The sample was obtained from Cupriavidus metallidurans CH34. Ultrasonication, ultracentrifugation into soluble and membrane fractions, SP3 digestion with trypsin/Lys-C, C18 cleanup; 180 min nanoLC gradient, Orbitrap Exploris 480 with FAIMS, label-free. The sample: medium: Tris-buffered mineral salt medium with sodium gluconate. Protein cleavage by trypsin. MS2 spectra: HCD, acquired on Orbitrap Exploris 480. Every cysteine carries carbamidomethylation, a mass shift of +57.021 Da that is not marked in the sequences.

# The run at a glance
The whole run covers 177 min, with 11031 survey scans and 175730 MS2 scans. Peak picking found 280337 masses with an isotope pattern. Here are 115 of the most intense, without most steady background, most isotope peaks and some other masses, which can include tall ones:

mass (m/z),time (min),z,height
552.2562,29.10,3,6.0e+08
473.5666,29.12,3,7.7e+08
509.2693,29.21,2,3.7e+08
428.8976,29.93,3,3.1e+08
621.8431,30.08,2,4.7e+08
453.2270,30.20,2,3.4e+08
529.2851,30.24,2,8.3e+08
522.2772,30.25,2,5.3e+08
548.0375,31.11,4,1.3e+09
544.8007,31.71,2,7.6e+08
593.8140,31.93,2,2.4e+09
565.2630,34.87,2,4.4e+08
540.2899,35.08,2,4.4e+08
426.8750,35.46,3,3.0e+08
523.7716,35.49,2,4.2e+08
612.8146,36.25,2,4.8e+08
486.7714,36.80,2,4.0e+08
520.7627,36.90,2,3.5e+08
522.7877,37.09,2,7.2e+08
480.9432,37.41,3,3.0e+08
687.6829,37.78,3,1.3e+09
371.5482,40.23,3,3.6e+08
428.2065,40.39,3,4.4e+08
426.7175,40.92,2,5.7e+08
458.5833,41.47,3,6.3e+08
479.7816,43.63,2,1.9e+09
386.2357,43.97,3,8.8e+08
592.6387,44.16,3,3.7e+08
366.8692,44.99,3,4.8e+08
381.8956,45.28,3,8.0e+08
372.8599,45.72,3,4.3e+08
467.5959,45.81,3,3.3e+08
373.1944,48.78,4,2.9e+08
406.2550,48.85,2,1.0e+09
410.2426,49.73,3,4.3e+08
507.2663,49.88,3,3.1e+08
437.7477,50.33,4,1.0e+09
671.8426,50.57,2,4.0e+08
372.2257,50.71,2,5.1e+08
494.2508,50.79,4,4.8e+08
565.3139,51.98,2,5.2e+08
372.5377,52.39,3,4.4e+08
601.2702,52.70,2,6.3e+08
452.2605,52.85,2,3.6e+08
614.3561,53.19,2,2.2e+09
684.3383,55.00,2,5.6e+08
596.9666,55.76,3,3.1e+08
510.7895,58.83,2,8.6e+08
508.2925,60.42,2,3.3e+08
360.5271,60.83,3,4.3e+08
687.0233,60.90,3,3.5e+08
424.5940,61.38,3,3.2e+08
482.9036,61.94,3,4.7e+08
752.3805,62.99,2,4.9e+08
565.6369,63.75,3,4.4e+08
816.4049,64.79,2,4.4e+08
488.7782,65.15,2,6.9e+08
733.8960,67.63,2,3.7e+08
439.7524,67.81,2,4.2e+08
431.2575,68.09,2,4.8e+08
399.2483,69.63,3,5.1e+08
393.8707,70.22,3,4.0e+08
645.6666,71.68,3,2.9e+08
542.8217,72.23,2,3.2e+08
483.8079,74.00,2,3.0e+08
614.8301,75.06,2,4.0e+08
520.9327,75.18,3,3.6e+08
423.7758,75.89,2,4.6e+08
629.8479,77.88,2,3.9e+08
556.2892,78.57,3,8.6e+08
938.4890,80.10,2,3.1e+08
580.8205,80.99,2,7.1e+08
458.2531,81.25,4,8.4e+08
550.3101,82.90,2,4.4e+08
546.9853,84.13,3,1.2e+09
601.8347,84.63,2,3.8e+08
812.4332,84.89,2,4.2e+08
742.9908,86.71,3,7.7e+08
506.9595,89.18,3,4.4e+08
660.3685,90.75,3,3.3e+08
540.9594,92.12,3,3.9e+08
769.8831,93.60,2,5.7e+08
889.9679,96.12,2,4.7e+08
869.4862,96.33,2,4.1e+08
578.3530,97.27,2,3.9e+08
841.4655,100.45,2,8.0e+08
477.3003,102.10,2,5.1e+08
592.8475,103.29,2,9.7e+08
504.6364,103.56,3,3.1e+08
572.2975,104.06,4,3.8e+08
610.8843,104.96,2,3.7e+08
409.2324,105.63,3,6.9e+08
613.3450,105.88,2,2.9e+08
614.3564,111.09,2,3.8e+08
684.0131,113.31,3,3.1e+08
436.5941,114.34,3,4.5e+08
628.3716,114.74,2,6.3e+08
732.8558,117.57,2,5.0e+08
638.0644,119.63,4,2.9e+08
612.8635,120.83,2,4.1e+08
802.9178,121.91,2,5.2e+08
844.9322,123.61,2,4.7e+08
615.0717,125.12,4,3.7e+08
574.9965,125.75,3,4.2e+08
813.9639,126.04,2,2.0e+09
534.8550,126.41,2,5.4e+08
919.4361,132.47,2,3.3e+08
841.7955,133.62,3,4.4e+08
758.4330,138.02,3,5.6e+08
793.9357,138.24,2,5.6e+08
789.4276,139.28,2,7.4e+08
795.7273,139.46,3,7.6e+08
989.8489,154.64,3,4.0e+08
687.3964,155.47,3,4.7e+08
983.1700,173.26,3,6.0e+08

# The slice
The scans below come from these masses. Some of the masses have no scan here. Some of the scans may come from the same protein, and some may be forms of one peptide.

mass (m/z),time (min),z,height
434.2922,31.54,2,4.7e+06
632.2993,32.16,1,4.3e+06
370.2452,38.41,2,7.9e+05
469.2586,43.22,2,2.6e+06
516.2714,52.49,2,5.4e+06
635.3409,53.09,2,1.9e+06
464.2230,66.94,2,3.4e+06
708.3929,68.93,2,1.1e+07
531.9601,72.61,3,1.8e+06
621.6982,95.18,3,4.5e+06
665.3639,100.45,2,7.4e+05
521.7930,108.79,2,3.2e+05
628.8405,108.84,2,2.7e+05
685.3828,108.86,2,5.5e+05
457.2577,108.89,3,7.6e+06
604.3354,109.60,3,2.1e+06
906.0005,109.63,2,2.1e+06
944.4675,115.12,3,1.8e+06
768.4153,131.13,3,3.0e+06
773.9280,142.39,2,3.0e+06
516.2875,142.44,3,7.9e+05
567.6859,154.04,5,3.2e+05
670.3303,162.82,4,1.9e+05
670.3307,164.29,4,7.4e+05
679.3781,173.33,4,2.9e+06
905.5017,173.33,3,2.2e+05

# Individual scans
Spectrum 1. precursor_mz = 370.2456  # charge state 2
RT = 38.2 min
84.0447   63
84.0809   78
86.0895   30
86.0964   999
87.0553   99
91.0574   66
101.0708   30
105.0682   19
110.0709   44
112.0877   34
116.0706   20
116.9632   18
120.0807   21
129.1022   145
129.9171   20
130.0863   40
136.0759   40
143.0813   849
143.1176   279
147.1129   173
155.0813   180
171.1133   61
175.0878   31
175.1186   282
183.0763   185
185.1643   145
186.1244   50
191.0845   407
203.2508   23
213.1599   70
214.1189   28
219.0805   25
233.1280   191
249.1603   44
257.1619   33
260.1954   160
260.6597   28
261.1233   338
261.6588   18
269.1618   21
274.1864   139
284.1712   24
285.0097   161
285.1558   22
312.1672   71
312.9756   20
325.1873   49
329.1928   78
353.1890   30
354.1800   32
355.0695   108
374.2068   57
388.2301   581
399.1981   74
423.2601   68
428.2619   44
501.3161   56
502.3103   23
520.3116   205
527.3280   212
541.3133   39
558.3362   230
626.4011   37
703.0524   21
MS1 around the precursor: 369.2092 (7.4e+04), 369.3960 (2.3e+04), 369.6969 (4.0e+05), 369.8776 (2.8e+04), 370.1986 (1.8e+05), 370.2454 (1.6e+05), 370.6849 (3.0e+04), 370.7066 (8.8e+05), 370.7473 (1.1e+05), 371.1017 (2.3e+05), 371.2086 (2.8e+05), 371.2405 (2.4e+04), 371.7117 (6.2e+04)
Identified fragments: 86.0964 -> L/I immonium, 175.1186 -> y1, 527.3280 -> y5, 185.1643 -> a2, 329.1928 -> y3, 312.1672 -> y3-NH3, 213.1599 -> b2, 428.2619 -> y4, 626.4011 -> y6, 112.0877 -> R-NH3 immonium
Sequence: IVVVPGR
Chance of being right: 0.98
From: Leucine--tRNA ligase (leuS, Q1LJ30)

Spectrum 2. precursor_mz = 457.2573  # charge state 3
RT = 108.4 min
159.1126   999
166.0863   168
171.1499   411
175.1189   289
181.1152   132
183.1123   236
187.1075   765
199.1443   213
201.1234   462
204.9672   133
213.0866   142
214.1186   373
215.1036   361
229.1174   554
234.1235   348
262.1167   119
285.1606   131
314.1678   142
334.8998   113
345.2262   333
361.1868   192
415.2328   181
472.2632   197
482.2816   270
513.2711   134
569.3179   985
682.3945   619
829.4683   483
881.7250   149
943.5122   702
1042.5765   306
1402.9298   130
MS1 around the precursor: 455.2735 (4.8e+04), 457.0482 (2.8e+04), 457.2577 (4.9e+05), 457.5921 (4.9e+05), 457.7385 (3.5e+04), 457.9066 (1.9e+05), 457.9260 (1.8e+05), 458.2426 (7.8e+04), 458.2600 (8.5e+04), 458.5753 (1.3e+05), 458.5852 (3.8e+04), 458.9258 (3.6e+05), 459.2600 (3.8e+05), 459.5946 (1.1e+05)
Identified fragments: 569.3179 -> y5, 187.1075 -> int. DV-CO, 943.5122 -> y8, 682.3945 -> y6, 229.1174 -> b2, 829.4683 -> y7, 201.1234 -> a2, 171.1499 -> int. VV-CO, 214.1186 -> int. VN, 215.1036 -> int. DV, 234.1235 -> int. NF-CO, 345.2262 -> y3, 1042.5765 -> y9, 175.1189 -> y1, 482.2816 -> y4, 199.1443 -> int. VV, 472.2632 -> y8^2, 361.1868 -> int. VNF, 415.2328 -> y7^2, 314.1678 -> int. DVV, 513.2711 -> b9^2, 285.1606 -> y5^2, 262.1167 -> int. NF
Sequence: LDVVNFISHGIR
Chance of being right: 0.99
From: ATPase and specificity subunit of ClpA-ClpP ATP-dependent serine protease, chaperone activity (clpA, Q1LJB1)

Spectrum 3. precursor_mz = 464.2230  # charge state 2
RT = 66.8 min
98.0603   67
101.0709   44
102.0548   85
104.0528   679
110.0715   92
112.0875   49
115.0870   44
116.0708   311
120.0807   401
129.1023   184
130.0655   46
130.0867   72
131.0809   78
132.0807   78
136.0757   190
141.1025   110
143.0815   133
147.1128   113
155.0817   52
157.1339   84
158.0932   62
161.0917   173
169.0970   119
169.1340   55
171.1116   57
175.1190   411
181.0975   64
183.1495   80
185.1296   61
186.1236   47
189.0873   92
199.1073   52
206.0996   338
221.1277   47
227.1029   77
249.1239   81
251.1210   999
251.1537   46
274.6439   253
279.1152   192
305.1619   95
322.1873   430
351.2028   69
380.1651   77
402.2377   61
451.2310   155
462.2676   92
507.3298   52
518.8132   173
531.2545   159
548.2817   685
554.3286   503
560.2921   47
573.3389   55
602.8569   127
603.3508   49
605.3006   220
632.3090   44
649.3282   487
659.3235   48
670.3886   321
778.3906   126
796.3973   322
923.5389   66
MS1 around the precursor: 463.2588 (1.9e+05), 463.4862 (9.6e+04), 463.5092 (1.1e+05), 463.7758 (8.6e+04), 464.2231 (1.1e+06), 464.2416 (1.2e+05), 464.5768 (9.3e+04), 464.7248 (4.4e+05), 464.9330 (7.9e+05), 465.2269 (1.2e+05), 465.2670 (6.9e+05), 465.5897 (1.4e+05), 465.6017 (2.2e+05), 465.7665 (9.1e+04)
Identified fragments: 251.1210 -> a2, 548.2817 -> y4, 104.0528 -> M immonium, 649.3282 -> y5, 322.1873 -> y2, 175.1190 -> y1, 120.0807 -> F immonium, 796.3973 -> y6, 274.6439 -> y4^2, 279.1152 -> b2, 531.2545 -> y4-NH3, 451.2310 -> y3, 778.3906 -> y6-H2O, 305.1619 -> y2-NH3, 102.0548 -> E immonium, 249.1239 -> int. FT, 227.1029 -> int. PE, 380.1651 -> b3, 181.0975 -> int. TP-H2O, 158.0932 -> y1-NH3, 171.1116 -> int. TP-CO, 199.1073 -> int. TP, 112.0875 -> R-NH3 immonium, 221.1277 -> int. FT-CO, 632.3090 -> y5-NH3
Sequence: MFTPEFR
Chance of being right: 0.99
From: ATPase and specificity subunit of ClpA-ClpP ATP-dependent serine protease, chaperone activity (clpA, Q1LJB1)

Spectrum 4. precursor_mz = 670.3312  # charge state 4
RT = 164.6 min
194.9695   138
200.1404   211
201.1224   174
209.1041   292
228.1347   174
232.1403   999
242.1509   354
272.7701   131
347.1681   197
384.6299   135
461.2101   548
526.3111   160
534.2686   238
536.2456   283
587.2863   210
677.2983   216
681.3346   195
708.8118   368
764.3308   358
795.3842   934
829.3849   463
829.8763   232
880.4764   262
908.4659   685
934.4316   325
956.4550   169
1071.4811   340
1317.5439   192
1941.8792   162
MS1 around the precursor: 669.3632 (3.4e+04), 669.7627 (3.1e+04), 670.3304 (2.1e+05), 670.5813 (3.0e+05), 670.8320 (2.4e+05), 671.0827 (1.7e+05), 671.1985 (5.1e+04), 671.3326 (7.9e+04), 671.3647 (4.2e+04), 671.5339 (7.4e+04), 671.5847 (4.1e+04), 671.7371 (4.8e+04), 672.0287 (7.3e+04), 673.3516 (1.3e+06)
Identified fragments: 232.1403 -> y2, 795.3842 -> b7, 908.4659 -> b8, 461.2101 -> y4, 829.3849 -> y15^2, 708.8118 -> y13^2, 764.3308 -> y14-NH3^2, 242.1509 -> int. LQ, 1071.4811 -> y10, 934.4316 -> y9, 209.1041 -> b2, 536.2456 -> y10^2, 534.2686 -> b5, 200.1404 -> int. NI-CO, 587.2863 -> int. PDIFN, 347.1681 -> y3, 681.3346 -> b6, 1317.5439 -> y12, 201.1224 -> int. SL, 228.1347 -> int. NI
Sequence: AHPDIFNILLQVMDHGSLTDNN[+0.9840]GR
Chance of being right: 0.98
From: ATPase and specificity subunit of ClpA-ClpP ATP-dependent serine protease, chaperone activity (clpA, Q1LJB1)

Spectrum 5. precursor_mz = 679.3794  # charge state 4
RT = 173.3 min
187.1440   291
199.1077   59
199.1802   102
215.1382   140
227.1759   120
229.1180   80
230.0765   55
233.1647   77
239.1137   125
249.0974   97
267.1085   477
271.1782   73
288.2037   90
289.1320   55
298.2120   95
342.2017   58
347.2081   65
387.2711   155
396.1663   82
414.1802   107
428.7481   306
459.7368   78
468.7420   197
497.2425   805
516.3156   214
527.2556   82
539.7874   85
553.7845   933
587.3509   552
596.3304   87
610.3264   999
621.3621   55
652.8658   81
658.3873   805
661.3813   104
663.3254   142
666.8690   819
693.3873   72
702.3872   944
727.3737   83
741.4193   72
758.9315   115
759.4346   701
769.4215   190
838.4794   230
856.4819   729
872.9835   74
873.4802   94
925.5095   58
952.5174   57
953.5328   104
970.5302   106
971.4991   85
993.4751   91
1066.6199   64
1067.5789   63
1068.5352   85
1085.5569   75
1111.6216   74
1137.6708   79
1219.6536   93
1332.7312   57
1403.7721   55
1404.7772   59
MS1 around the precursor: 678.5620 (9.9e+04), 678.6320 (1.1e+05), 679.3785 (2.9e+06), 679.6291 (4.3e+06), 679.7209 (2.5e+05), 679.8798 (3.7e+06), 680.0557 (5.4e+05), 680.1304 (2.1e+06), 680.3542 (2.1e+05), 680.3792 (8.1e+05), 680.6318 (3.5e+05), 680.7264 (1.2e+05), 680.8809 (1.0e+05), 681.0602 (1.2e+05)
Identified fragments: 610.3264 -> b10^2, 702.3872 -> b12^2, 553.7845 -> b9^2, 666.8690 -> b11^2, 497.2425 -> b8^2, 658.3873 -> y6, 856.4819 -> y8, 759.4346 -> y7, 587.3509 -> y5, 267.1085 -> b2, 428.7481 -> y8^2, 187.1440 -> int. IT-CO, 838.4794 -> y8-H2O, 516.3156 -> y4, 387.2711 -> y3, 215.1382 -> int. IT, 239.1137 -> a2, 227.1759 -> int. LL, 758.9315 -> b13^2, 414.1802 -> b3, 970.5302 -> y9, 199.1802 -> int. LL-CO, 249.0974 -> b2-H2O, 298.2120 -> int. LLA, 873.4802 -> b15^2 isotope, 1219.6536 -> b10, 993.4751 -> b8, 288.2037 -> y2, 1068.5352 -> y10-NH3, 727.3737 -> b6, 396.1663 -> b3-H2O, 527.2556 -> b4, 229.1180 -> int. VE, 1085.5569 -> y10, 872.9835 -> b15^2, 271.1782 -> y2-NH3, 693.3873 -> b12-H2O^2, 741.4193 -> y7-H2O, 1404.7772 -> b12 isotope, 199.1077 -> int. PT, 342.2017 -> int. LLD, 952.5174 -> y9-H2O, 1332.7312 -> b11, 1403.7721 -> b12, 230.0765 -> int. DN
Sequence: HEFITVEHLLLALLDNPTAAEVLR
Chance of being right: 0.99
From: ATPase and specificity subunit of ClpA-ClpP ATP-dependent serine protease, chaperone activity (clpA, Q1LJB1)

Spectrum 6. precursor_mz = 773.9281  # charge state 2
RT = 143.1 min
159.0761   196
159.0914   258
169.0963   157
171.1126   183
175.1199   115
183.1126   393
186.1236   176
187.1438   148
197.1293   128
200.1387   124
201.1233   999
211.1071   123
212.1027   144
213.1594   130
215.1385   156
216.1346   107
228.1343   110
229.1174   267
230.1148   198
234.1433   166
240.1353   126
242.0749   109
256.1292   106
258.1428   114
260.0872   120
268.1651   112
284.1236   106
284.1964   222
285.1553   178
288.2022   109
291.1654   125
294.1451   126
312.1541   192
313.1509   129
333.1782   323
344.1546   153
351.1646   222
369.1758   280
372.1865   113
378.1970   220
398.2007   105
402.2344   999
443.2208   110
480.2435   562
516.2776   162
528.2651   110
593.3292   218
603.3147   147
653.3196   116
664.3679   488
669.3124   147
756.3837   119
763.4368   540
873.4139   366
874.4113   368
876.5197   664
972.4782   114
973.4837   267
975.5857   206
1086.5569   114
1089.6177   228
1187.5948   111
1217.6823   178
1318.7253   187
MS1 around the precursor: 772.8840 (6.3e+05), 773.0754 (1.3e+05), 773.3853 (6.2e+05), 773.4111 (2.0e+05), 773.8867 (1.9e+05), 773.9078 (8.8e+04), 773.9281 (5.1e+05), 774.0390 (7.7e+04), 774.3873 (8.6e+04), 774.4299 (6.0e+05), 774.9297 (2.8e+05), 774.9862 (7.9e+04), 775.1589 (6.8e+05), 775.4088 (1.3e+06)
Identified fragments: 201.1233 -> a2, 876.5197 -> y8, 480.2435 -> y4, 763.4368 -> y7, 664.3679 -> y6, 333.1782 -> y3, 369.1758 -> b4-H2O, 229.1174 -> b2, 1089.6177 -> y10, 284.1964 -> int. LVA, 593.3292 -> y5, 975.5857 -> y9, 230.1148 -> int. TGA, 159.0761 -> int. TG, 312.1541 -> b3-H2O, 1318.7253 -> y13, 171.1126 -> int. VA, 285.1553 -> int. ANV, 1217.6823 -> y12, 344.1546 -> int. TGAN, 212.1027 -> int. TGA-H2O, 213.1594 -> int. VL, 211.1071 -> b2-H2O, 653.3196 -> b7-H2O, 258.1428 -> y2-H2O
Sequence: EVTGANVLVAIFGEK
Chance of being right: 0.99
From: ATPase and specificity subunit of ClpA-ClpP ATP-dependent serine protease, chaperone activity (clpA, Q1LJB1)
Apparently also in the isolation window: GDSVTLVGFGSFSSGK (2+), giving 260.0872 -> b3, 291.1654 -> y3, 378.1970 -> y4, 873.4139 -> y9, 972.4782 -> y10

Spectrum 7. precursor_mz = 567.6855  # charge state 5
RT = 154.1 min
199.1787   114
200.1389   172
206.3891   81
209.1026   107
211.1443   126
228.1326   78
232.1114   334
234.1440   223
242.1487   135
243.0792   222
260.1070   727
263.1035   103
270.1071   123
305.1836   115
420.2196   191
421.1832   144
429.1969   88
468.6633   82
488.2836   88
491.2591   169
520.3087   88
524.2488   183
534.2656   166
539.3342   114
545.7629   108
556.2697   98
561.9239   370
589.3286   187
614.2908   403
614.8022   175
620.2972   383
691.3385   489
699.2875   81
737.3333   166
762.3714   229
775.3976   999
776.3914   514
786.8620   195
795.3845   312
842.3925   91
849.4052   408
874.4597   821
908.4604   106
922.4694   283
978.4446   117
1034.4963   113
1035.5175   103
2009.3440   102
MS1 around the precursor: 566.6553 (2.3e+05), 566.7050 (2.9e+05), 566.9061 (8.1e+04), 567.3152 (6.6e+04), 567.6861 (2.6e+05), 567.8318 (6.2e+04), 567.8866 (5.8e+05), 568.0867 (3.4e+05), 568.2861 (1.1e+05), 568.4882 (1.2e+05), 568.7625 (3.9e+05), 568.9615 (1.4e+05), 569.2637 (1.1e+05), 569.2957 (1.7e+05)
Against scan 4, the neutral mass is about 156.10 Da heavier. Shared peaks include scan 4's b2, b5, b7 and b8. Shifted by that mass, divided by the ion's charge: scan 4's y10^2 to 614.2908 (y11^2 here), y13^2 to 786.8620 (y14^2 here).
Identified fragments: 614.2908 -> y11^2, 795.3845 -> b7, 786.8620 -> y14^2, 737.3333 -> y13^2, 534.2656 -> b5, 421.1832 -> b4, 545.7629 -> y10^2, 209.1026 -> b2, 908.4604 -> b8
Sequence: AHPDIFNILLQVMDHGSLTDNN[+0.9840]GRR
Chance of being right: 0.70
Other possibilities: AHPDIFNILLQVMDHGSLTDN[+0.9840]NGRR, probability 0.15
From: ATPase and specificity subunit of ClpA-ClpP ATP-dependent serine protease, chaperone activity (clpA, Q1LJB1)

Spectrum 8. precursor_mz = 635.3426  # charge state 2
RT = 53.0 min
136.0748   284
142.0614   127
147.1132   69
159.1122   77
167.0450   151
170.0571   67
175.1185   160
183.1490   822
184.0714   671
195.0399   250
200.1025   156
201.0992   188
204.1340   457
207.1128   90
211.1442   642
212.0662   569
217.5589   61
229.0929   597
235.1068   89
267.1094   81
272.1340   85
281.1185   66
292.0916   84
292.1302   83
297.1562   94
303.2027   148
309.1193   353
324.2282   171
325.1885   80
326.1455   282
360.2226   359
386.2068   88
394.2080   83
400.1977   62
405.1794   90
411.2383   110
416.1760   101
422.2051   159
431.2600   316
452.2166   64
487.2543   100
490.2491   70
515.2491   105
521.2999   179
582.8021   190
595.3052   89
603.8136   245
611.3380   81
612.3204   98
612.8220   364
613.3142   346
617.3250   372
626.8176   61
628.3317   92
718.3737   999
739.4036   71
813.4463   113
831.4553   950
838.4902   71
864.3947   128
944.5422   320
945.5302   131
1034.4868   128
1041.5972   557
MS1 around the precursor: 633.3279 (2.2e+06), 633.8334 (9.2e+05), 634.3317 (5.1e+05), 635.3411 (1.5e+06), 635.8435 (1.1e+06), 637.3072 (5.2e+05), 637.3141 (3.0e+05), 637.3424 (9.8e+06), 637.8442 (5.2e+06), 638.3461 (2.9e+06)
Identified fragments: 718.3737 -> y8, 831.4553 -> y9, 183.1490 -> int. PL-CO, 211.1442 -> int. PL, 229.0929 -> b2, 212.0662 -> b2-NH3, 1041.5972 -> y11, 204.1340 -> y2, 617.3250 -> y7, 360.2226 -> y4, 309.1193 -> b3-NH3, 944.5422 -> y10, 431.2600 -> y5, 326.1455 -> b3, 201.0992 -> a2, 521.2999 -> y11^2, 324.2282 -> int. PLL, 422.2051 -> b4-NH3, 303.2027 -> y3, 813.4463 -> y9-H2O, 611.3380 -> int. PLLTGE, 325.1885 -> int. NPL, 147.1132 -> y1
Sequence: NNPLLTGEAGVGK
Chance of being right: 0.99
From: ATPase and specificity subunit of ClpA-ClpP ATP-dependent serine protease, chaperone activity (clpA, Q1LJB1)

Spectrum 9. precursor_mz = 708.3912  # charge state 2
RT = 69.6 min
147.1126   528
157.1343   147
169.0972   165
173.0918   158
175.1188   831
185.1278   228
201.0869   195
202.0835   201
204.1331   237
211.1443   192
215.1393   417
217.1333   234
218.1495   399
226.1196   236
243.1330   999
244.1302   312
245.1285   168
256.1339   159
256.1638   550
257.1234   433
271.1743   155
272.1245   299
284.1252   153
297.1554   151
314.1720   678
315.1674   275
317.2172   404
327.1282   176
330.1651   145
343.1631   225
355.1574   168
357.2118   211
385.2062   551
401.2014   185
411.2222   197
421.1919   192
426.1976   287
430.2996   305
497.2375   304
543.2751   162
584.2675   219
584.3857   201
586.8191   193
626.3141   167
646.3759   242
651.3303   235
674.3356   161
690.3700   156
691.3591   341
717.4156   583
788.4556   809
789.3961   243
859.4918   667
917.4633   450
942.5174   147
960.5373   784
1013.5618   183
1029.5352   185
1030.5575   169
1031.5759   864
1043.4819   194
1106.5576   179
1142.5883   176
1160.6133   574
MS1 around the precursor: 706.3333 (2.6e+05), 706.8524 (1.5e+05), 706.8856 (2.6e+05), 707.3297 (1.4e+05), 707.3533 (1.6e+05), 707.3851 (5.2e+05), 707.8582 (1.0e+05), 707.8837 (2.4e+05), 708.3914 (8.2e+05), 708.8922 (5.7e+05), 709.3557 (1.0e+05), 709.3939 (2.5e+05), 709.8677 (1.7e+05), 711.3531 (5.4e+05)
Identified fragments: 1031.5759 -> y11, 788.4556 -> y8, 960.5373 -> y10, 314.1720 -> int. AIE, 859.4918 -> y9, 717.4156 -> y7, 1160.6133 -> y12, 385.2062 -> b4, 256.1638 -> b3, 147.1126 -> y1, 317.2172 -> y3, 218.1495 -> y2, 244.1302 -> int. ATA, 430.2996 -> y4, 315.1674 -> int. ATAA, 646.3759 -> y6, 226.1196 -> int. ATA-H2O, 357.2118 -> a4, 401.2014 -> int. ASEI, 1013.5618 -> y11-H2O, 1142.5883 -> y12-H2O, 942.5174 -> y10-H2O, 330.1651 -> int. SEI
Sequence: AAIEATAAASEIVAK
Chance of being right: 0.99
From: Leucine--tRNA ligase (leuS, Q1LJ30)

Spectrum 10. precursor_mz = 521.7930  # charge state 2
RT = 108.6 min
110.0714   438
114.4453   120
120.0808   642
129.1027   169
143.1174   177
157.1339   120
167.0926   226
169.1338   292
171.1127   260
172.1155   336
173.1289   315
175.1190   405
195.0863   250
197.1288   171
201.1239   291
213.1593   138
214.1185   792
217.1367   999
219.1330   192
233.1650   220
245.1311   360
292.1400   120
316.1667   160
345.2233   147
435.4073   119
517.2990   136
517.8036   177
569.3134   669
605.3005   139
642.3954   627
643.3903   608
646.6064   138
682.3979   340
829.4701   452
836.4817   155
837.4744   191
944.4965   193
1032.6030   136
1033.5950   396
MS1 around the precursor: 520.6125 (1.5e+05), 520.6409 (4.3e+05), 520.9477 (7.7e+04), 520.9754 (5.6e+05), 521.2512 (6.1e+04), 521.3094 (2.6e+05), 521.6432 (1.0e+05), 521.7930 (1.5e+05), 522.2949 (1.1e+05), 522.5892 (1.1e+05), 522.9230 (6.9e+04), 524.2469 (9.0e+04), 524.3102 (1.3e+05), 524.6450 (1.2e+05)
Relative to scan 2, this peptide measures about 327.18 Da lighter. Shared peaks include scan 2's y1, y3, y5, y6 and y7.
Identified fragments: 214.1185 -> b2, 569.3134 -> y5, 120.0808 -> F immonium, 829.4701 -> y7, 110.0714 -> H immonium, 175.1190 -> y1, 682.3979 -> y6, 345.2233 -> y3
Sequence: VNFISHGIR
Chance of being right: 0.99
From: ATPase and specificity subunit of ClpA-ClpP ATP-dependent serine protease, chaperone activity (clpA, Q1LJB1)

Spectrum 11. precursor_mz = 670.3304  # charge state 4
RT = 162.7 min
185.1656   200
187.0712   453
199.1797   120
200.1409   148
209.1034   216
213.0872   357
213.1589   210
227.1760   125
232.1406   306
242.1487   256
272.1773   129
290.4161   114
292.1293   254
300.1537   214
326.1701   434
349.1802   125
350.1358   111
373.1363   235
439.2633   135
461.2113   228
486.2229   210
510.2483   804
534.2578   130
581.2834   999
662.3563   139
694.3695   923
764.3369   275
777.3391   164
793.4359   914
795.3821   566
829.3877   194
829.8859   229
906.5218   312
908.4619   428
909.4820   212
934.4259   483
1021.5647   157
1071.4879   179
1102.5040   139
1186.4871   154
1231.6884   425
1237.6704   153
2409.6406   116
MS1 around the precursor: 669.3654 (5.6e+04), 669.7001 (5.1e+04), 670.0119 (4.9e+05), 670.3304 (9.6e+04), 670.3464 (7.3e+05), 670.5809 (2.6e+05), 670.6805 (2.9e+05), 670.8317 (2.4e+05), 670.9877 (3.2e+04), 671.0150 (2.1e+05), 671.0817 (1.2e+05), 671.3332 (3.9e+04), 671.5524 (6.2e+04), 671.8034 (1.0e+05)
Same precursor as scan 4, but 2 min earlier. Recurring here: that scan's b2, b7, b8, y2, y4, y9, y10 and y15^2.
Identified fragments: 795.3821 -> b7, 934.4259 -> y9, 326.1701 -> int. PDI, 908.4619 -> b8, 232.1406 -> y2, 764.3369 -> y14-NH3^2, 829.8859 -> y15^2 isotope, 461.2113 -> y4, 209.1034 -> b2, 829.3877 -> y15^2, 1071.4879 -> y10, 1021.5647 -> b9
Sequence: AHPDIFNILLQVMDHGSLTDNN[+0.9840]GR
Chance of being right: 0.85
Other possibilities: AHPDIFNILLQVMDHGSLTDN[+0.9840]NGR, probability 0.05
From: ATPase and specificity subunit of ClpA-ClpP ATP-dependent serine protease, chaperone activity (clpA, Q1LJB1)

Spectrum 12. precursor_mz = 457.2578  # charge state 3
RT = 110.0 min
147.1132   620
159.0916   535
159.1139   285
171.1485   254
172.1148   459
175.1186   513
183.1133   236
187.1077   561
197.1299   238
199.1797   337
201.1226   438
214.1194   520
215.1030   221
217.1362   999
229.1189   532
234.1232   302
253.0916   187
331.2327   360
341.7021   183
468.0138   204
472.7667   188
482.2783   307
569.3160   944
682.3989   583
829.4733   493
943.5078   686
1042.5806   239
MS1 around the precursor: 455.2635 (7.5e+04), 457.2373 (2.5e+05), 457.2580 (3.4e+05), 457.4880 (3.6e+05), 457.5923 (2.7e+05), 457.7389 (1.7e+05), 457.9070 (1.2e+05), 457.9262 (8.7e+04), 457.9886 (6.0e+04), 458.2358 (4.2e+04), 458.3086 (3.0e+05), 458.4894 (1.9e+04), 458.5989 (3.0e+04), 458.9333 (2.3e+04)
Same precursor as scan 2, but 2 min later. Recurring here: that scan's b2, y1, y4, y5, y6, y7, y8 and y9.
Identified fragments: 569.3160 -> y5, 943.5078 -> y8, 682.3989 -> y6, 187.1077 -> int. DV-CO, 229.1189 -> b2, 214.1194 -> int. VN, 175.1186 -> y1, 829.4733 -> y7, 201.1226 -> a2, 482.2783 -> y4, 1042.5806 -> y9, 215.1030 -> int. DV, 341.7021 -> y6^2
Sequence: LDVVNFISHGIR
Chance of being right: 0.99
From: ATPase and specificity subunit of ClpA-ClpP ATP-dependent serine protease, chaperone activity (clpA, Q1LJB1)

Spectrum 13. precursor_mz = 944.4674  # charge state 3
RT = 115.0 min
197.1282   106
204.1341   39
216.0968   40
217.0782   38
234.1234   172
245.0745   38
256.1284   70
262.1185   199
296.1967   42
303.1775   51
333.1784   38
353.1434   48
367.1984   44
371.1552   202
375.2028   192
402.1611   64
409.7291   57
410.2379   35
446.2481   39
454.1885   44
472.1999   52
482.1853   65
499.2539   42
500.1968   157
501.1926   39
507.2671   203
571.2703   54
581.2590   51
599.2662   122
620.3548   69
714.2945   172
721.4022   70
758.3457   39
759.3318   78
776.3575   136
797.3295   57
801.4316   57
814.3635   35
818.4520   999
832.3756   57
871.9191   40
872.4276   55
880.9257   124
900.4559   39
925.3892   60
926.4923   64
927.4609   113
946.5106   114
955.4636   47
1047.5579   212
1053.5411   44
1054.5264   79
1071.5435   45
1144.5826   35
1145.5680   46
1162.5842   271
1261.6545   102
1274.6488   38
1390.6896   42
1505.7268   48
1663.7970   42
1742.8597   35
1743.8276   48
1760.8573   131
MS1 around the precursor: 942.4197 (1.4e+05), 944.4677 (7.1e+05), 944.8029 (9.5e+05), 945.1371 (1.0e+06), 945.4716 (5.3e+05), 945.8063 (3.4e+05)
Identified fragments: 818.4520 -> y7, 1162.5842 -> y10, 1047.5579 -> y9, 507.2671 -> y4, 371.1552 -> int. PGTD, 262.1185 -> b2, 375.2028 -> b3, 234.1234 -> a2, 500.1968 -> int. PGTDE, 776.3575 -> b7, 1760.8573 -> y16, 880.9257 -> y16^2, 599.2662 -> int. PGTDEV, 946.5106 -> y8, 197.1282 -> int. PV, 1261.6545 -> y11, 1054.5264 -> b10-NH3, 759.3318 -> b7-NH3, 721.4022 -> y6, 256.1284 -> int. PGT, 620.3548 -> y5, 402.1611 -> int. ADNT, 409.7291 -> y7^2, 801.4316 -> y7-NH3, 872.4276 -> y16-H2O^2 isotope, 303.1775 -> y2, 1743.8276 -> y16-NH3, 1505.7268 -> y13, 1145.5680 -> y10-NH3, 1071.5435 -> b10, 1053.5411 -> b10-H2O, 1390.6896 -> y12, 1663.7970 -> y15, 296.1967 -> int. PVV, 216.0968 -> int. NT, 871.9191 -> y16-H2O^2, 758.3457 -> b7-H2O, 245.0745 -> int. DE, 1144.5826 -> y10-H2O
Sequence: NFIADNTPVVPGTDEVDTQPTLGFQR
Chance of being right: 0.99
From: ATPase and specificity subunit of ClpA-ClpP ATP-dependent serine protease, chaperone activity (clpA, Q1LJB1)

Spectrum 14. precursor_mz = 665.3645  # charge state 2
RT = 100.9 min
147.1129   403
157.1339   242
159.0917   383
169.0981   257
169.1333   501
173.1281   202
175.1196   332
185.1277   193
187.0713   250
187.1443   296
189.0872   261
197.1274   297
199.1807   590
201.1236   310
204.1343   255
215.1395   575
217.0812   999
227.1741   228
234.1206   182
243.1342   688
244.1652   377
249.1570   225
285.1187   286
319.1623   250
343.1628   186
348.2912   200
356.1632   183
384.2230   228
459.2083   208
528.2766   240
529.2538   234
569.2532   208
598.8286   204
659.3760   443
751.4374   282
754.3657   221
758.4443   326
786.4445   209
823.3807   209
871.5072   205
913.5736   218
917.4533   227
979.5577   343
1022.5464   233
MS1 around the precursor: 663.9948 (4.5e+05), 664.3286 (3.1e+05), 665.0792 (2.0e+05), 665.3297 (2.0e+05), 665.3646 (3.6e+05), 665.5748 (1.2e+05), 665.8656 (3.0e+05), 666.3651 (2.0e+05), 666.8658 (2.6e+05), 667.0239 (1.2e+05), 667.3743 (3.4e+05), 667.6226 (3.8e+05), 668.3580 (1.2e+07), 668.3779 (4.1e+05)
Identified fragments: 217.0812 -> b2, 659.3760 -> y6, 147.1129 -> y1, 758.4443 -> y7, 189.0872 -> a2, 204.1343 -> y2, 319.1623 -> y3, 529.2538 -> y5-NH3, 459.2083 -> b4, 343.1628 -> int. QVN[+0.9840]
Sequence: SEIELVLQVN[+0.9840]GK
Chance of being right: 0.98
From: Leucine--tRNA ligase (leuS, Q1LJ30)

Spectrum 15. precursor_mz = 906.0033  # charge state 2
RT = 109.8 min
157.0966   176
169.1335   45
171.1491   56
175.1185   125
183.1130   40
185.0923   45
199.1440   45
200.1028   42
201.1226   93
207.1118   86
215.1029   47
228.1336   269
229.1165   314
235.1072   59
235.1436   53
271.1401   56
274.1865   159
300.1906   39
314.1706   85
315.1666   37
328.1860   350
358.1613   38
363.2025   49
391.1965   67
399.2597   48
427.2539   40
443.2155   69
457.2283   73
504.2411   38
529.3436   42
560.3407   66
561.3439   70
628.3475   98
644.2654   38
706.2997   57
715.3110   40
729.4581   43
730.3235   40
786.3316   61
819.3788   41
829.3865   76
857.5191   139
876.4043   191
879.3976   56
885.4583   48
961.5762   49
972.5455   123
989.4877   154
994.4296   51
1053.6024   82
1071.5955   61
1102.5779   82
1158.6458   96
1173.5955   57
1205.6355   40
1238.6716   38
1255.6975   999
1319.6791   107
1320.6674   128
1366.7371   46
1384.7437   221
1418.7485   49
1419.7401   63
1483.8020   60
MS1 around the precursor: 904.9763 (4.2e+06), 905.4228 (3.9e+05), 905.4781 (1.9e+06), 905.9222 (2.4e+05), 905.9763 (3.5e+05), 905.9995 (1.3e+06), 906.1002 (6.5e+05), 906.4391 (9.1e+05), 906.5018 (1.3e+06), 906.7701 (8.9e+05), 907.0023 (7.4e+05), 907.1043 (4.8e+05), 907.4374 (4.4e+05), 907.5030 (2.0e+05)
Identified fragments: 1255.6975 -> y11, 328.1860 -> b3, 229.1165 -> b2, 228.1336 -> int. VQ, 1384.7437 -> y12, 157.0966 -> int. PS-CO, 857.5191 -> y7, 175.1185 -> y1, 972.5455 -> y8, 628.3475 -> y11^2, 1158.6458 -> y10, 201.1226 -> a2, 314.1706 -> int. DVV, 1053.6024 -> y9-H2O, 443.2155 -> int. DVVE, 1483.8020 -> y13, 171.1491 -> int. VV-CO, 399.2597 -> a4, 215.1029 -> int. DV, 1366.7371 -> y12-H2O, 199.1440 -> int. VV, 185.0923 -> int. PS, 729.4581 -> y6, 529.3436 -> y4, 427.2539 -> b4, 300.1906 -> a3, 1238.6716 -> y11-NH3
Sequence: IDVVEPSVDQTVQILR
Chance of being right: 0.99
From: ATPase and specificity subunit of ClpA-ClpP ATP-dependent serine protease, chaperone activity (clpA, Q1LJB1)
Apparently also in the isolation window: AQAMQEAVPVGEGGM[+15.9949]AAILGLSDDDVR (3+), giving 200.1028 -> b2, 271.1401 -> b3, 274.1865 -> y2, 504.2411 -> y4, 706.2997 -> y6, 819.3788 -> y7, 829.3865 -> b8, 876.4043 -> y8, 989.4877 -> y9, 1102.5779 -> y10

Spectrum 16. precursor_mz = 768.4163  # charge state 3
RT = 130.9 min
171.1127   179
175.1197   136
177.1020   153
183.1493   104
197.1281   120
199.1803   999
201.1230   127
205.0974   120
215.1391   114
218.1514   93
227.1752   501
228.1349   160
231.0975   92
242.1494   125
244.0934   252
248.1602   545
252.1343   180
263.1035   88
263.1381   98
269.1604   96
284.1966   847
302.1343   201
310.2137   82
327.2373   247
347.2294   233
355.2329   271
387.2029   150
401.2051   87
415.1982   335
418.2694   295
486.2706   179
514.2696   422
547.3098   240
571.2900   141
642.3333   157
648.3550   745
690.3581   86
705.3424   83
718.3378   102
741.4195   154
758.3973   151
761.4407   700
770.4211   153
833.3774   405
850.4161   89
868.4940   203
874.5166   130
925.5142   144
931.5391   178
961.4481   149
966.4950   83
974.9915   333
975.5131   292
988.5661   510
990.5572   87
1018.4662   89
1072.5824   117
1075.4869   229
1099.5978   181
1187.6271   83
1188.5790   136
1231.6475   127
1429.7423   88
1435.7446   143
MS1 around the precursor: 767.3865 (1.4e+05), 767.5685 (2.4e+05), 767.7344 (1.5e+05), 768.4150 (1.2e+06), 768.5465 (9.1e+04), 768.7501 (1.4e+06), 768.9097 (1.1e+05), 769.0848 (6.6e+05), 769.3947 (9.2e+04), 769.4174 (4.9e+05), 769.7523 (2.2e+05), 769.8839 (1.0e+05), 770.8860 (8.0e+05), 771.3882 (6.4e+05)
Identified fragments: 199.1803 -> a2, 284.1966 -> b3, 648.3550 -> y6, 761.4407 -> y7, 248.1602 -> y2, 988.5661 -> y10, 227.1752 -> b2, 514.2696 -> int. PPGYV, 415.1982 -> int. PPGY, 974.9915 -> y19^2, 418.2694 -> y4, 355.2329 -> b4, 244.0934 -> int. DQ, 327.2373 -> a4, 547.3098 -> y5, 347.2294 -> y3, 868.4940 -> b9, 302.1343 -> int. TEA, 1099.5978 -> y11-NH3, 252.1343 -> int. PPG, 171.1127 -> int. IG, 486.2706 -> y10-NH3^2, 931.5391 -> y9, 228.1349 -> int. GGL, 177.1020 -> int. GF-CO, 925.5142 -> b10, 1435.7446 -> y14, 571.2900 -> int. PPGYVG, 874.5166 -> y8, 201.1230 -> y4-NH3^2, 1231.6475 -> y12, 242.1494 -> int. IGA, 205.0974 -> int. GF, 197.1281 -> int. LT-H2O, 1072.5824 -> b11, 215.1391 -> int. LT, 263.1381 -> int. YV, 231.0975 -> int. TE, 263.1035 -> int. FD, 401.2051 -> int. TEAV, 966.4950 -> y19-NH3^2
Sequence: LIGAPPGYVGFDQGGLLTEAVTK
Chance of being right: 0.99
From: ATPase and specificity subunit of ClpA-ClpP ATP-dependent serine protease, chaperone activity (clpA, Q1LJB1)

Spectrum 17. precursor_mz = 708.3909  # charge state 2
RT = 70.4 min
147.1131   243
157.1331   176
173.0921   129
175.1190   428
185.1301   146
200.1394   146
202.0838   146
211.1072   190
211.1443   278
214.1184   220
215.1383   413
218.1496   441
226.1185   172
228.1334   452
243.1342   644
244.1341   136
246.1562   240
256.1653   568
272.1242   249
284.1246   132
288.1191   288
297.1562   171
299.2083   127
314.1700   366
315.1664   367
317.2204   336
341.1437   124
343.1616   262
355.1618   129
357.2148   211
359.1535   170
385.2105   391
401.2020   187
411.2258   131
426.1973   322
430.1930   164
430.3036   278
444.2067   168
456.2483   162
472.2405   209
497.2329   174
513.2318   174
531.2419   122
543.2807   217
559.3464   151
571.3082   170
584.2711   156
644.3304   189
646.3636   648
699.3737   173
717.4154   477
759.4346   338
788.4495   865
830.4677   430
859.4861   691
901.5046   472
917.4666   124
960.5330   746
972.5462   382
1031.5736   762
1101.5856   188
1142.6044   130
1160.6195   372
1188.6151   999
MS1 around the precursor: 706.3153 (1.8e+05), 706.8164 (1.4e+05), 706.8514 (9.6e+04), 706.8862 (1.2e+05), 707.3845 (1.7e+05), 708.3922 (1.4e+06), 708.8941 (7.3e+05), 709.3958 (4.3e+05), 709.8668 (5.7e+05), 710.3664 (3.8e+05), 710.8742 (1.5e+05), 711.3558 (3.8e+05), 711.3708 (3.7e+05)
The same precursor as scan 9. Shared peaks include scan 9's y3, y4, y7, y8, y9, y10, y11 and y12.
Identified fragments: 788.4495 -> y8, 1031.5736 -> y11, 960.5330 -> y10, 859.4861 -> y9, 256.1653 -> b3, 717.4154 -> y7, 218.1496 -> y2, 385.2105 -> b4, 1160.6195 -> y12, 314.1700 -> int. AIE, 317.2204 -> y3, 288.1191 -> int. ASE, 430.3036 -> y4, 147.1131 -> y1, 214.1184 -> int. AAA, 357.2148 -> a4, 401.2020 -> int. ASEI, 699.3737 -> b8, 456.2483 -> b5, 559.3464 -> y5, 200.1394 -> y2-H2O, 1142.6044 -> y12-H2O, 299.2083 -> y3-H2O
Sequence: AAIEATAAASEIVAK
Chance of being right: 0.99
From: Leucine--tRNA ligase (leuS, Q1LJ30)
Apparently also in the isolation window: VQSEAAAIASLEAR (2+), giving 175.1190 -> y1, 228.1334 -> b2, 246.1562 -> y2, 315.1664 -> b3, 444.2067 -> b4, 759.4346 -> y7, 972.5462 -> y10, 1101.5856 -> y11

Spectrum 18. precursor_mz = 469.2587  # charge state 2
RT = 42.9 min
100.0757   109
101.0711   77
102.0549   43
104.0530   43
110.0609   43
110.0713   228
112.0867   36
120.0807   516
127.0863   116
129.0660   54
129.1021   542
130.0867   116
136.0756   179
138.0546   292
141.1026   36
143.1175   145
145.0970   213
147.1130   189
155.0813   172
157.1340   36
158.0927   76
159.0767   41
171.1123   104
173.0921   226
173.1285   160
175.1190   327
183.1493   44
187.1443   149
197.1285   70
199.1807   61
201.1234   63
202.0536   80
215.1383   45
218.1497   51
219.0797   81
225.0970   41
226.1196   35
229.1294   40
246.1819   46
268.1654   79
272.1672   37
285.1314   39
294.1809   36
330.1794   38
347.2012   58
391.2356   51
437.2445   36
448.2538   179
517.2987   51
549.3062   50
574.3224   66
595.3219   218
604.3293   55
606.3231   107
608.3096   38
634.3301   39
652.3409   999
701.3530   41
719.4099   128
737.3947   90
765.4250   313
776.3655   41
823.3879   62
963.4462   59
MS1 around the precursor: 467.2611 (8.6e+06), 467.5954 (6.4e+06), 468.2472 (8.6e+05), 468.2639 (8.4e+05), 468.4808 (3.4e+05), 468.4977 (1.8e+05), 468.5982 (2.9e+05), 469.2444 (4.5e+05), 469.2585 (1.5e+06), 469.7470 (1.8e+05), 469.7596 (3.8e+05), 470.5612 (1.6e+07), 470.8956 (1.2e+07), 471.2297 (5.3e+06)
Identified fragments: 652.3409 -> y6, 120.0807 -> F immonium, 175.1190 -> y1, 765.4250 -> y7, 173.0921 -> b2, 595.3219 -> y5, 145.0970 -> a2, 448.2538 -> y4, 155.0813 -> b2-H2O, 187.1443 -> int. TI-CO, 143.1175 -> int. IG-CO, 171.1123 -> int. IG, 268.1654 -> b3-H2O, 158.0927 -> y1-NH3, 197.1285 -> int. TI-H2O, 347.2012 -> y3, 215.1383 -> int. TI, 229.1294 -> y2-NH3, 634.3301 -> y6-H2O, 330.1794 -> y3-NH3, 112.0867 -> R-NH3 immonium
Sequence: ATIGFTTAR
Chance of being right: 0.99
From: ATPase and specificity subunit of ClpA-ClpP ATP-dependent serine protease, chaperone activity (clpA, Q1LJB1)

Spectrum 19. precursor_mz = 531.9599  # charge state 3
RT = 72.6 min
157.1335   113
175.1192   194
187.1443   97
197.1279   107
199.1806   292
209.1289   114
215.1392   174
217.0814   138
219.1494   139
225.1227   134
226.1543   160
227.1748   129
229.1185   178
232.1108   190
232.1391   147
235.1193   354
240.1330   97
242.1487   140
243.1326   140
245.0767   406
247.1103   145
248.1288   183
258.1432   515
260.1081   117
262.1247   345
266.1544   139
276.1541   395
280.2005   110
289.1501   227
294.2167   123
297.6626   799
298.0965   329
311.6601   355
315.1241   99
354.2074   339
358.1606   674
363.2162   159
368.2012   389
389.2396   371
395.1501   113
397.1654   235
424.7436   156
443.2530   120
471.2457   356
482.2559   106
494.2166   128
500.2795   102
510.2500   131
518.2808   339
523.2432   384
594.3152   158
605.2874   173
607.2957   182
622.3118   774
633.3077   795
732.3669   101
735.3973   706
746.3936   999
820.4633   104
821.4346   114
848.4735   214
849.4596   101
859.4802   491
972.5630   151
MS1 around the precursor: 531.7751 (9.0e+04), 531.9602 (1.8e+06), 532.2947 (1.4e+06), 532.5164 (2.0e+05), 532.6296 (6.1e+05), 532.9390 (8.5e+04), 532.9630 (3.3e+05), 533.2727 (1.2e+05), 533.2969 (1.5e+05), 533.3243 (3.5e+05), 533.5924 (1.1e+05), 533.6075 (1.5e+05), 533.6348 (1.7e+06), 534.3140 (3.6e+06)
Identified fragments: 746.3936 -> y6, 633.3077 -> y5, 622.3118 -> b5, 735.3973 -> b6, 358.1606 -> int. LDE, 258.1432 -> y2-H2O, 859.4802 -> y7, 245.0767 -> int. DE, 276.1541 -> y2, 368.2012 -> b6^2, 523.2432 -> b4, 389.2396 -> y3, 471.2457 -> int. LLDE, 311.6601 -> b5^2, 235.1193 -> int. PH, 262.1247 -> b4^2, 518.2808 -> y4, 298.0965 -> int. HC, 199.1806 -> int. LL-CO, 397.1654 -> int. HCV, 848.4735 -> b7, 232.1108 -> int. CV-CO, 229.1185 -> int. LD, 215.1392 -> int. EI-CO, 605.2874 -> b5-NH3, 226.1543 -> b2, 363.2162 -> b3, 594.3152 -> b10-H2O^2, 424.7436 -> b7^2, 972.5630 -> y8, 243.1326 -> int. EI, 217.0814 -> int. DE-CO, 225.1227 -> int. EI-H2O, 510.2500 -> int. HCVL, 227.1748 -> int. LL, 494.2166 -> int. PHCV, 260.1081 -> int. CV, 209.1289 -> b2-NH3, 395.1501 -> int. PHC
Sequence: KPHCVLLLDEIEK
Chance of being right: 0.99
From: ATPase and specificity subunit of ClpA-ClpP ATP-dependent serine protease, chaperone activity (clpA, Q1LJB1)

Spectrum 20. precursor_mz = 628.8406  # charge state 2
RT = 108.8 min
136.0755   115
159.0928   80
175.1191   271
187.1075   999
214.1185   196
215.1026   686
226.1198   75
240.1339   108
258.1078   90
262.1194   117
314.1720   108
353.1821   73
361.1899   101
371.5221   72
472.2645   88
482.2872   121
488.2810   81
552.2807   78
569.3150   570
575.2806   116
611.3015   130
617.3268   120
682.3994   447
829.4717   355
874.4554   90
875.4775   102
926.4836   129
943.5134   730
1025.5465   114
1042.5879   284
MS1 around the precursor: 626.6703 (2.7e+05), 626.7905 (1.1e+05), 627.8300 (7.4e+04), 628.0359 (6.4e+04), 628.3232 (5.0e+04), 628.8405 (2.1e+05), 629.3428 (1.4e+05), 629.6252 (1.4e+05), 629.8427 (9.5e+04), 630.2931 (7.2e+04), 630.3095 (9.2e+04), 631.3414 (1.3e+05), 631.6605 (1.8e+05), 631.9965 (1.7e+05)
Relative to scan 2, the neutral mass is about 113.08 Da lighter. Recurring here: scan 2's y1, y4, y5, y6, y7, y8, y8^2 and y9.
Identified fragments: 187.1075 -> a2, 943.5134 -> y8, 215.1026 -> b2, 569.3150 -> y5, 682.3994 -> y6, 829.4717 -> y7, 1042.5879 -> y9, 175.1191 -> y1, 214.1185 -> int. VN, 926.4836 -> y8-NH3, 482.2872 -> y4, 262.1194 -> int. NF, 575.2806 -> b5, 1025.5465 -> y9-NH3, 314.1720 -> b3, 361.1899 -> int. VNF, 472.2645 -> y8^2, 552.2807 -> y5-NH3
Sequence: DVVNFISHGIR
Chance of being right: 0.99
From: ATPase and specificity subunit of ClpA-ClpP ATP-dependent serine protease, chaperone activity (clpA, Q1LJB1)

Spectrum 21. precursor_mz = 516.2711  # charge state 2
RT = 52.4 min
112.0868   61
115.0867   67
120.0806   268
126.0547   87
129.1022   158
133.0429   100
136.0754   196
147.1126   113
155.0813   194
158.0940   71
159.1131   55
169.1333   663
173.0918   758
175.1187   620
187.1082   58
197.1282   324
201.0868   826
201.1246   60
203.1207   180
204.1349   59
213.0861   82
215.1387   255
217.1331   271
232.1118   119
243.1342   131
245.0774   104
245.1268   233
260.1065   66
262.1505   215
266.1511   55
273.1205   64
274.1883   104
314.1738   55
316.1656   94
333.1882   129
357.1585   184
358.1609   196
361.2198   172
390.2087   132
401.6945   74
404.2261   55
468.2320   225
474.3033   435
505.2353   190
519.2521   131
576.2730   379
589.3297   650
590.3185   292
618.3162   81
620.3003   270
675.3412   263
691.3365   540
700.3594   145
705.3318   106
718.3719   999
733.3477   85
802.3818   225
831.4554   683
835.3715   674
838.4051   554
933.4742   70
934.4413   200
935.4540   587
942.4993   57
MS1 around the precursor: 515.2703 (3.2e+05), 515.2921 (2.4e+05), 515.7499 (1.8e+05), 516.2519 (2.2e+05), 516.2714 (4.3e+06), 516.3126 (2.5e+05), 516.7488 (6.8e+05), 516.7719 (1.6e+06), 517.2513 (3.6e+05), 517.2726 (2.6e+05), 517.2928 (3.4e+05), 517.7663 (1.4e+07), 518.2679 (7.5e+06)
Identified fragments: 718.3719 -> y6, 201.0868 -> b2, 173.0918 -> a2, 831.4554 -> y7, 589.3297 -> y5, 175.1187 -> y1, 474.3033 -> y4, 245.1268 -> y2-NH3, 262.1505 -> y2, 358.1609 -> int. IED, 361.2198 -> y3, 700.3594 -> y6-H2O, 158.0940 -> y1-NH3, 112.0868 -> R-NH3 immonium, 314.1738 -> b3
Sequence: AEIEDIVSR
Chance of being right: 0.99
From: ATPase and specificity subunit of ClpA-ClpP ATP-dependent serine protease, chaperone activity (clpA, Q1LJB1)

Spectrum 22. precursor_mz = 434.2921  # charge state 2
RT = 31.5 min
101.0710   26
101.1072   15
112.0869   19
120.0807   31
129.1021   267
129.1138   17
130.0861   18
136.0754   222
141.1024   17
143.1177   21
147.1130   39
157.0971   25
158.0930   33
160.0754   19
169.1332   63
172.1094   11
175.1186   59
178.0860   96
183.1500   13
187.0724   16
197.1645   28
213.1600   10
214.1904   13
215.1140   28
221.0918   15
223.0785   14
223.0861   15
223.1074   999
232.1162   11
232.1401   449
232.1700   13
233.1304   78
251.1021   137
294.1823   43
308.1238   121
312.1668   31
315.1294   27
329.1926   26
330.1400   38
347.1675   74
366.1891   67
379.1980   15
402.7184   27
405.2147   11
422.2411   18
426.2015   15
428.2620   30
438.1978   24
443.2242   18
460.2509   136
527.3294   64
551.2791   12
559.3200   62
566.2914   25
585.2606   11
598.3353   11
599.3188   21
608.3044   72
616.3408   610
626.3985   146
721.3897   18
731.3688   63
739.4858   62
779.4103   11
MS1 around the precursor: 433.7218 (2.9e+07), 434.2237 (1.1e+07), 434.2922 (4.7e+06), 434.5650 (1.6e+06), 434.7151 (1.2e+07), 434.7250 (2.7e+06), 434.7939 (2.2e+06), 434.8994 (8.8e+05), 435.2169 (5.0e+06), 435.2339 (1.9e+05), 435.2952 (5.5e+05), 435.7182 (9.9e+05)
Compared with scan 1, the neutral mass is about 128.09 Da heavier. The peaks in common include that scan's y1, y3, y4, y5 and y6.
Identified fragments: 232.1401 -> y2, 626.3985 -> y6, 527.3294 -> y5, 739.4858 -> y7, 175.1186 -> y1, 158.0930 -> y1-NH3, 312.1668 -> y3-NH3, 428.2620 -> y4, 215.1140 -> y2-NH3, 329.1926 -> y3, 112.0869 -> R-NH3 immonium, 129.1138 -> R immonium, 101.1072 -> a1, 214.1904 -> a2
Sequence: KIVVVPGR
Chance of being right: 0.99
From: Leucine--tRNA ligase (leuS, Q1LJ30)
Apparently also in the isolation window: SYGVIDGR (2+), giving 251.1021 -> b2, 308.1238 -> b3, 347.1675 -> y3, 460.2509 -> y4, 559.3200 -> y5, 616.3408 -> y6

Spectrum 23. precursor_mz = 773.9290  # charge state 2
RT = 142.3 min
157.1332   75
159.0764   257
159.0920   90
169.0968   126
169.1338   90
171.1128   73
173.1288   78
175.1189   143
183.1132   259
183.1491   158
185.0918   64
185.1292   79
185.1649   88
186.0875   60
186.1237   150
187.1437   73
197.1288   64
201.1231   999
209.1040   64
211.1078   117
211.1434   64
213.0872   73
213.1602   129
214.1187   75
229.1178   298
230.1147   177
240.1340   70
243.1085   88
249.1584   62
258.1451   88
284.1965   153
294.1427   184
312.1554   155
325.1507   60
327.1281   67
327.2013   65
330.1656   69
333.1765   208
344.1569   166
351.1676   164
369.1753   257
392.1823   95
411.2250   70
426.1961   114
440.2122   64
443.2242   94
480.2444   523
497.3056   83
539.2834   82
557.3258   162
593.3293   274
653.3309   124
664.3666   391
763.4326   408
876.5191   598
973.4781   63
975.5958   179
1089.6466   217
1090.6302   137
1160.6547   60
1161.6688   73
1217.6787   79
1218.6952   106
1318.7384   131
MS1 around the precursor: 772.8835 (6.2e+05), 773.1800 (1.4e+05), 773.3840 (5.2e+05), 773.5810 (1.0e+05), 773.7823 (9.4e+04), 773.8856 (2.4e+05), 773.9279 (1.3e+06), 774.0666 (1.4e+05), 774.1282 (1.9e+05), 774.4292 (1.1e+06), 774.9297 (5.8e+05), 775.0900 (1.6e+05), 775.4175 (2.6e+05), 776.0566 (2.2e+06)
The same precursor as scan 6. Shared peaks include that scan's y3, y4, y5, y6, y7, y8, y12 and y13.
Identified fragments: 201.1231 -> a2, 876.5191 -> y8, 480.2444 -> y4, 763.4326 -> y7, 664.3666 -> y6, 229.1178 -> b2, 593.3293 -> y5, 159.0764 -> int. TG, 369.1753 -> b4-H2O, 333.1765 -> y3, 230.1147 -> int. TGA, 344.1569 -> int. TGAN, 312.1554 -> b3-H2O, 284.1965 -> int. LVA, 186.1237 -> int. NV-CO, 1318.7384 -> y13, 213.1602 -> int. VL, 653.3309 -> b7-H2O, 211.1078 -> b2-H2O, 243.1085 -> int. GAN, 258.1451 -> y2-H2O, 185.1649 -> int. VL-CO, 1217.6787 -> y12, 185.1292 -> int. AI, 214.1187 -> int. NV, 157.1332 -> int. AI-CO, 171.1128 -> int. VA, 330.1656 -> b3, 327.2013 -> int. NVL, 440.2122 -> b5-H2O, 186.0875 -> int. AN
Sequence: EVTGANVLVAIFGEK
Chance of being right: 0.99
From: ATPase and specificity subunit of ClpA-ClpP ATP-dependent serine protease, chaperone activity (clpA, Q1LJB1)

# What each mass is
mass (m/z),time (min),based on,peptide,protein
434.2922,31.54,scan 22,KIVVVPGR,leuS
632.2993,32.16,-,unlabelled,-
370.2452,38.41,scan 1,IVVVPGR,leuS
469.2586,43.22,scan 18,ATIGFTTAR,clpA
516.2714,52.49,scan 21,AEIEDIVSR,clpA
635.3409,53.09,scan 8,NNPLLTGEAGVGK,clpA
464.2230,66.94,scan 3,MFTPEFR,clpA
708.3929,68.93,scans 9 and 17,AAIEATAAASEIVAK,leuS
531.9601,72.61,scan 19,KPHCVLLLDEIEK,clpA
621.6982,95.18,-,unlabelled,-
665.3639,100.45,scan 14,SEIELVLQVN[+0.9840]GK,leuS
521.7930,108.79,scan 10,VNFISHGIR,clpA
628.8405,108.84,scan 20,DVVNFISHGIR,clpA
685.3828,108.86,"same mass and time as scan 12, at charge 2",LDVVNFISHGIR,clpA
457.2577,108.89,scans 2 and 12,LDVVNFISHGIR,clpA
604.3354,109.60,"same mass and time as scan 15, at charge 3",IDVVEPSVDQTVQILR,clpA
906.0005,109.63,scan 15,IDVVEPSVDQTVQILR,clpA
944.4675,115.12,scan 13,NFIADNTPVVPGTDEVDTQPTLGFQR,clpA
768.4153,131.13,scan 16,LIGAPPGYVGFDQGGLLTEAVTK,clpA
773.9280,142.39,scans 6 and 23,EVTGANVLVAIFGEK,clpA
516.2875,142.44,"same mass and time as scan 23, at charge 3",EVTGANVLVAIFGEK,clpA
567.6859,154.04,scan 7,AHPDIFNILLQVMDHGSLTDNN[+0.9840]GRR (site uncertain),clpA
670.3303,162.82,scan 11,AHPDIFNILLQVMDHGSLTDNN[+0.9840]GR (site uncertain),clpA
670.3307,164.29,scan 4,AHPDIFNILLQVMDHGSLTDNN[+0.9840]GR,clpA
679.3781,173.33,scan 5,HEFITVEHLLLALLDNPTAAEVLR,clpA
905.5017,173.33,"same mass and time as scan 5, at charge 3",HEFITVEHLLLALLDNPTAAEVLR,clpA

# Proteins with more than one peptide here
- Scans 1, 9, 14, 17 and 22: 4 peptides of Leucine--tRNA ligase (leuS, Q1LJ30). These scans cover residues 812-823, 837-851 and 860-867 of its 873 residues.
- Scans 2, 3, 4, 5, 6, 7, 8, 10, 11, 12, 13, 15, 16, 18, 19, 20, 21 and 23: 15 peptides of ATPase and specificity subunit of ClpA-ClpP ATP-dependent serine protease, chaperone activity (clpA, Q1LJB1). These scans cover residues 22-45, 60-85, 103-117, 133-144, 209-221, 345-360, 425-433, 534-594, 616-624 and 636-642 of its 765 residues.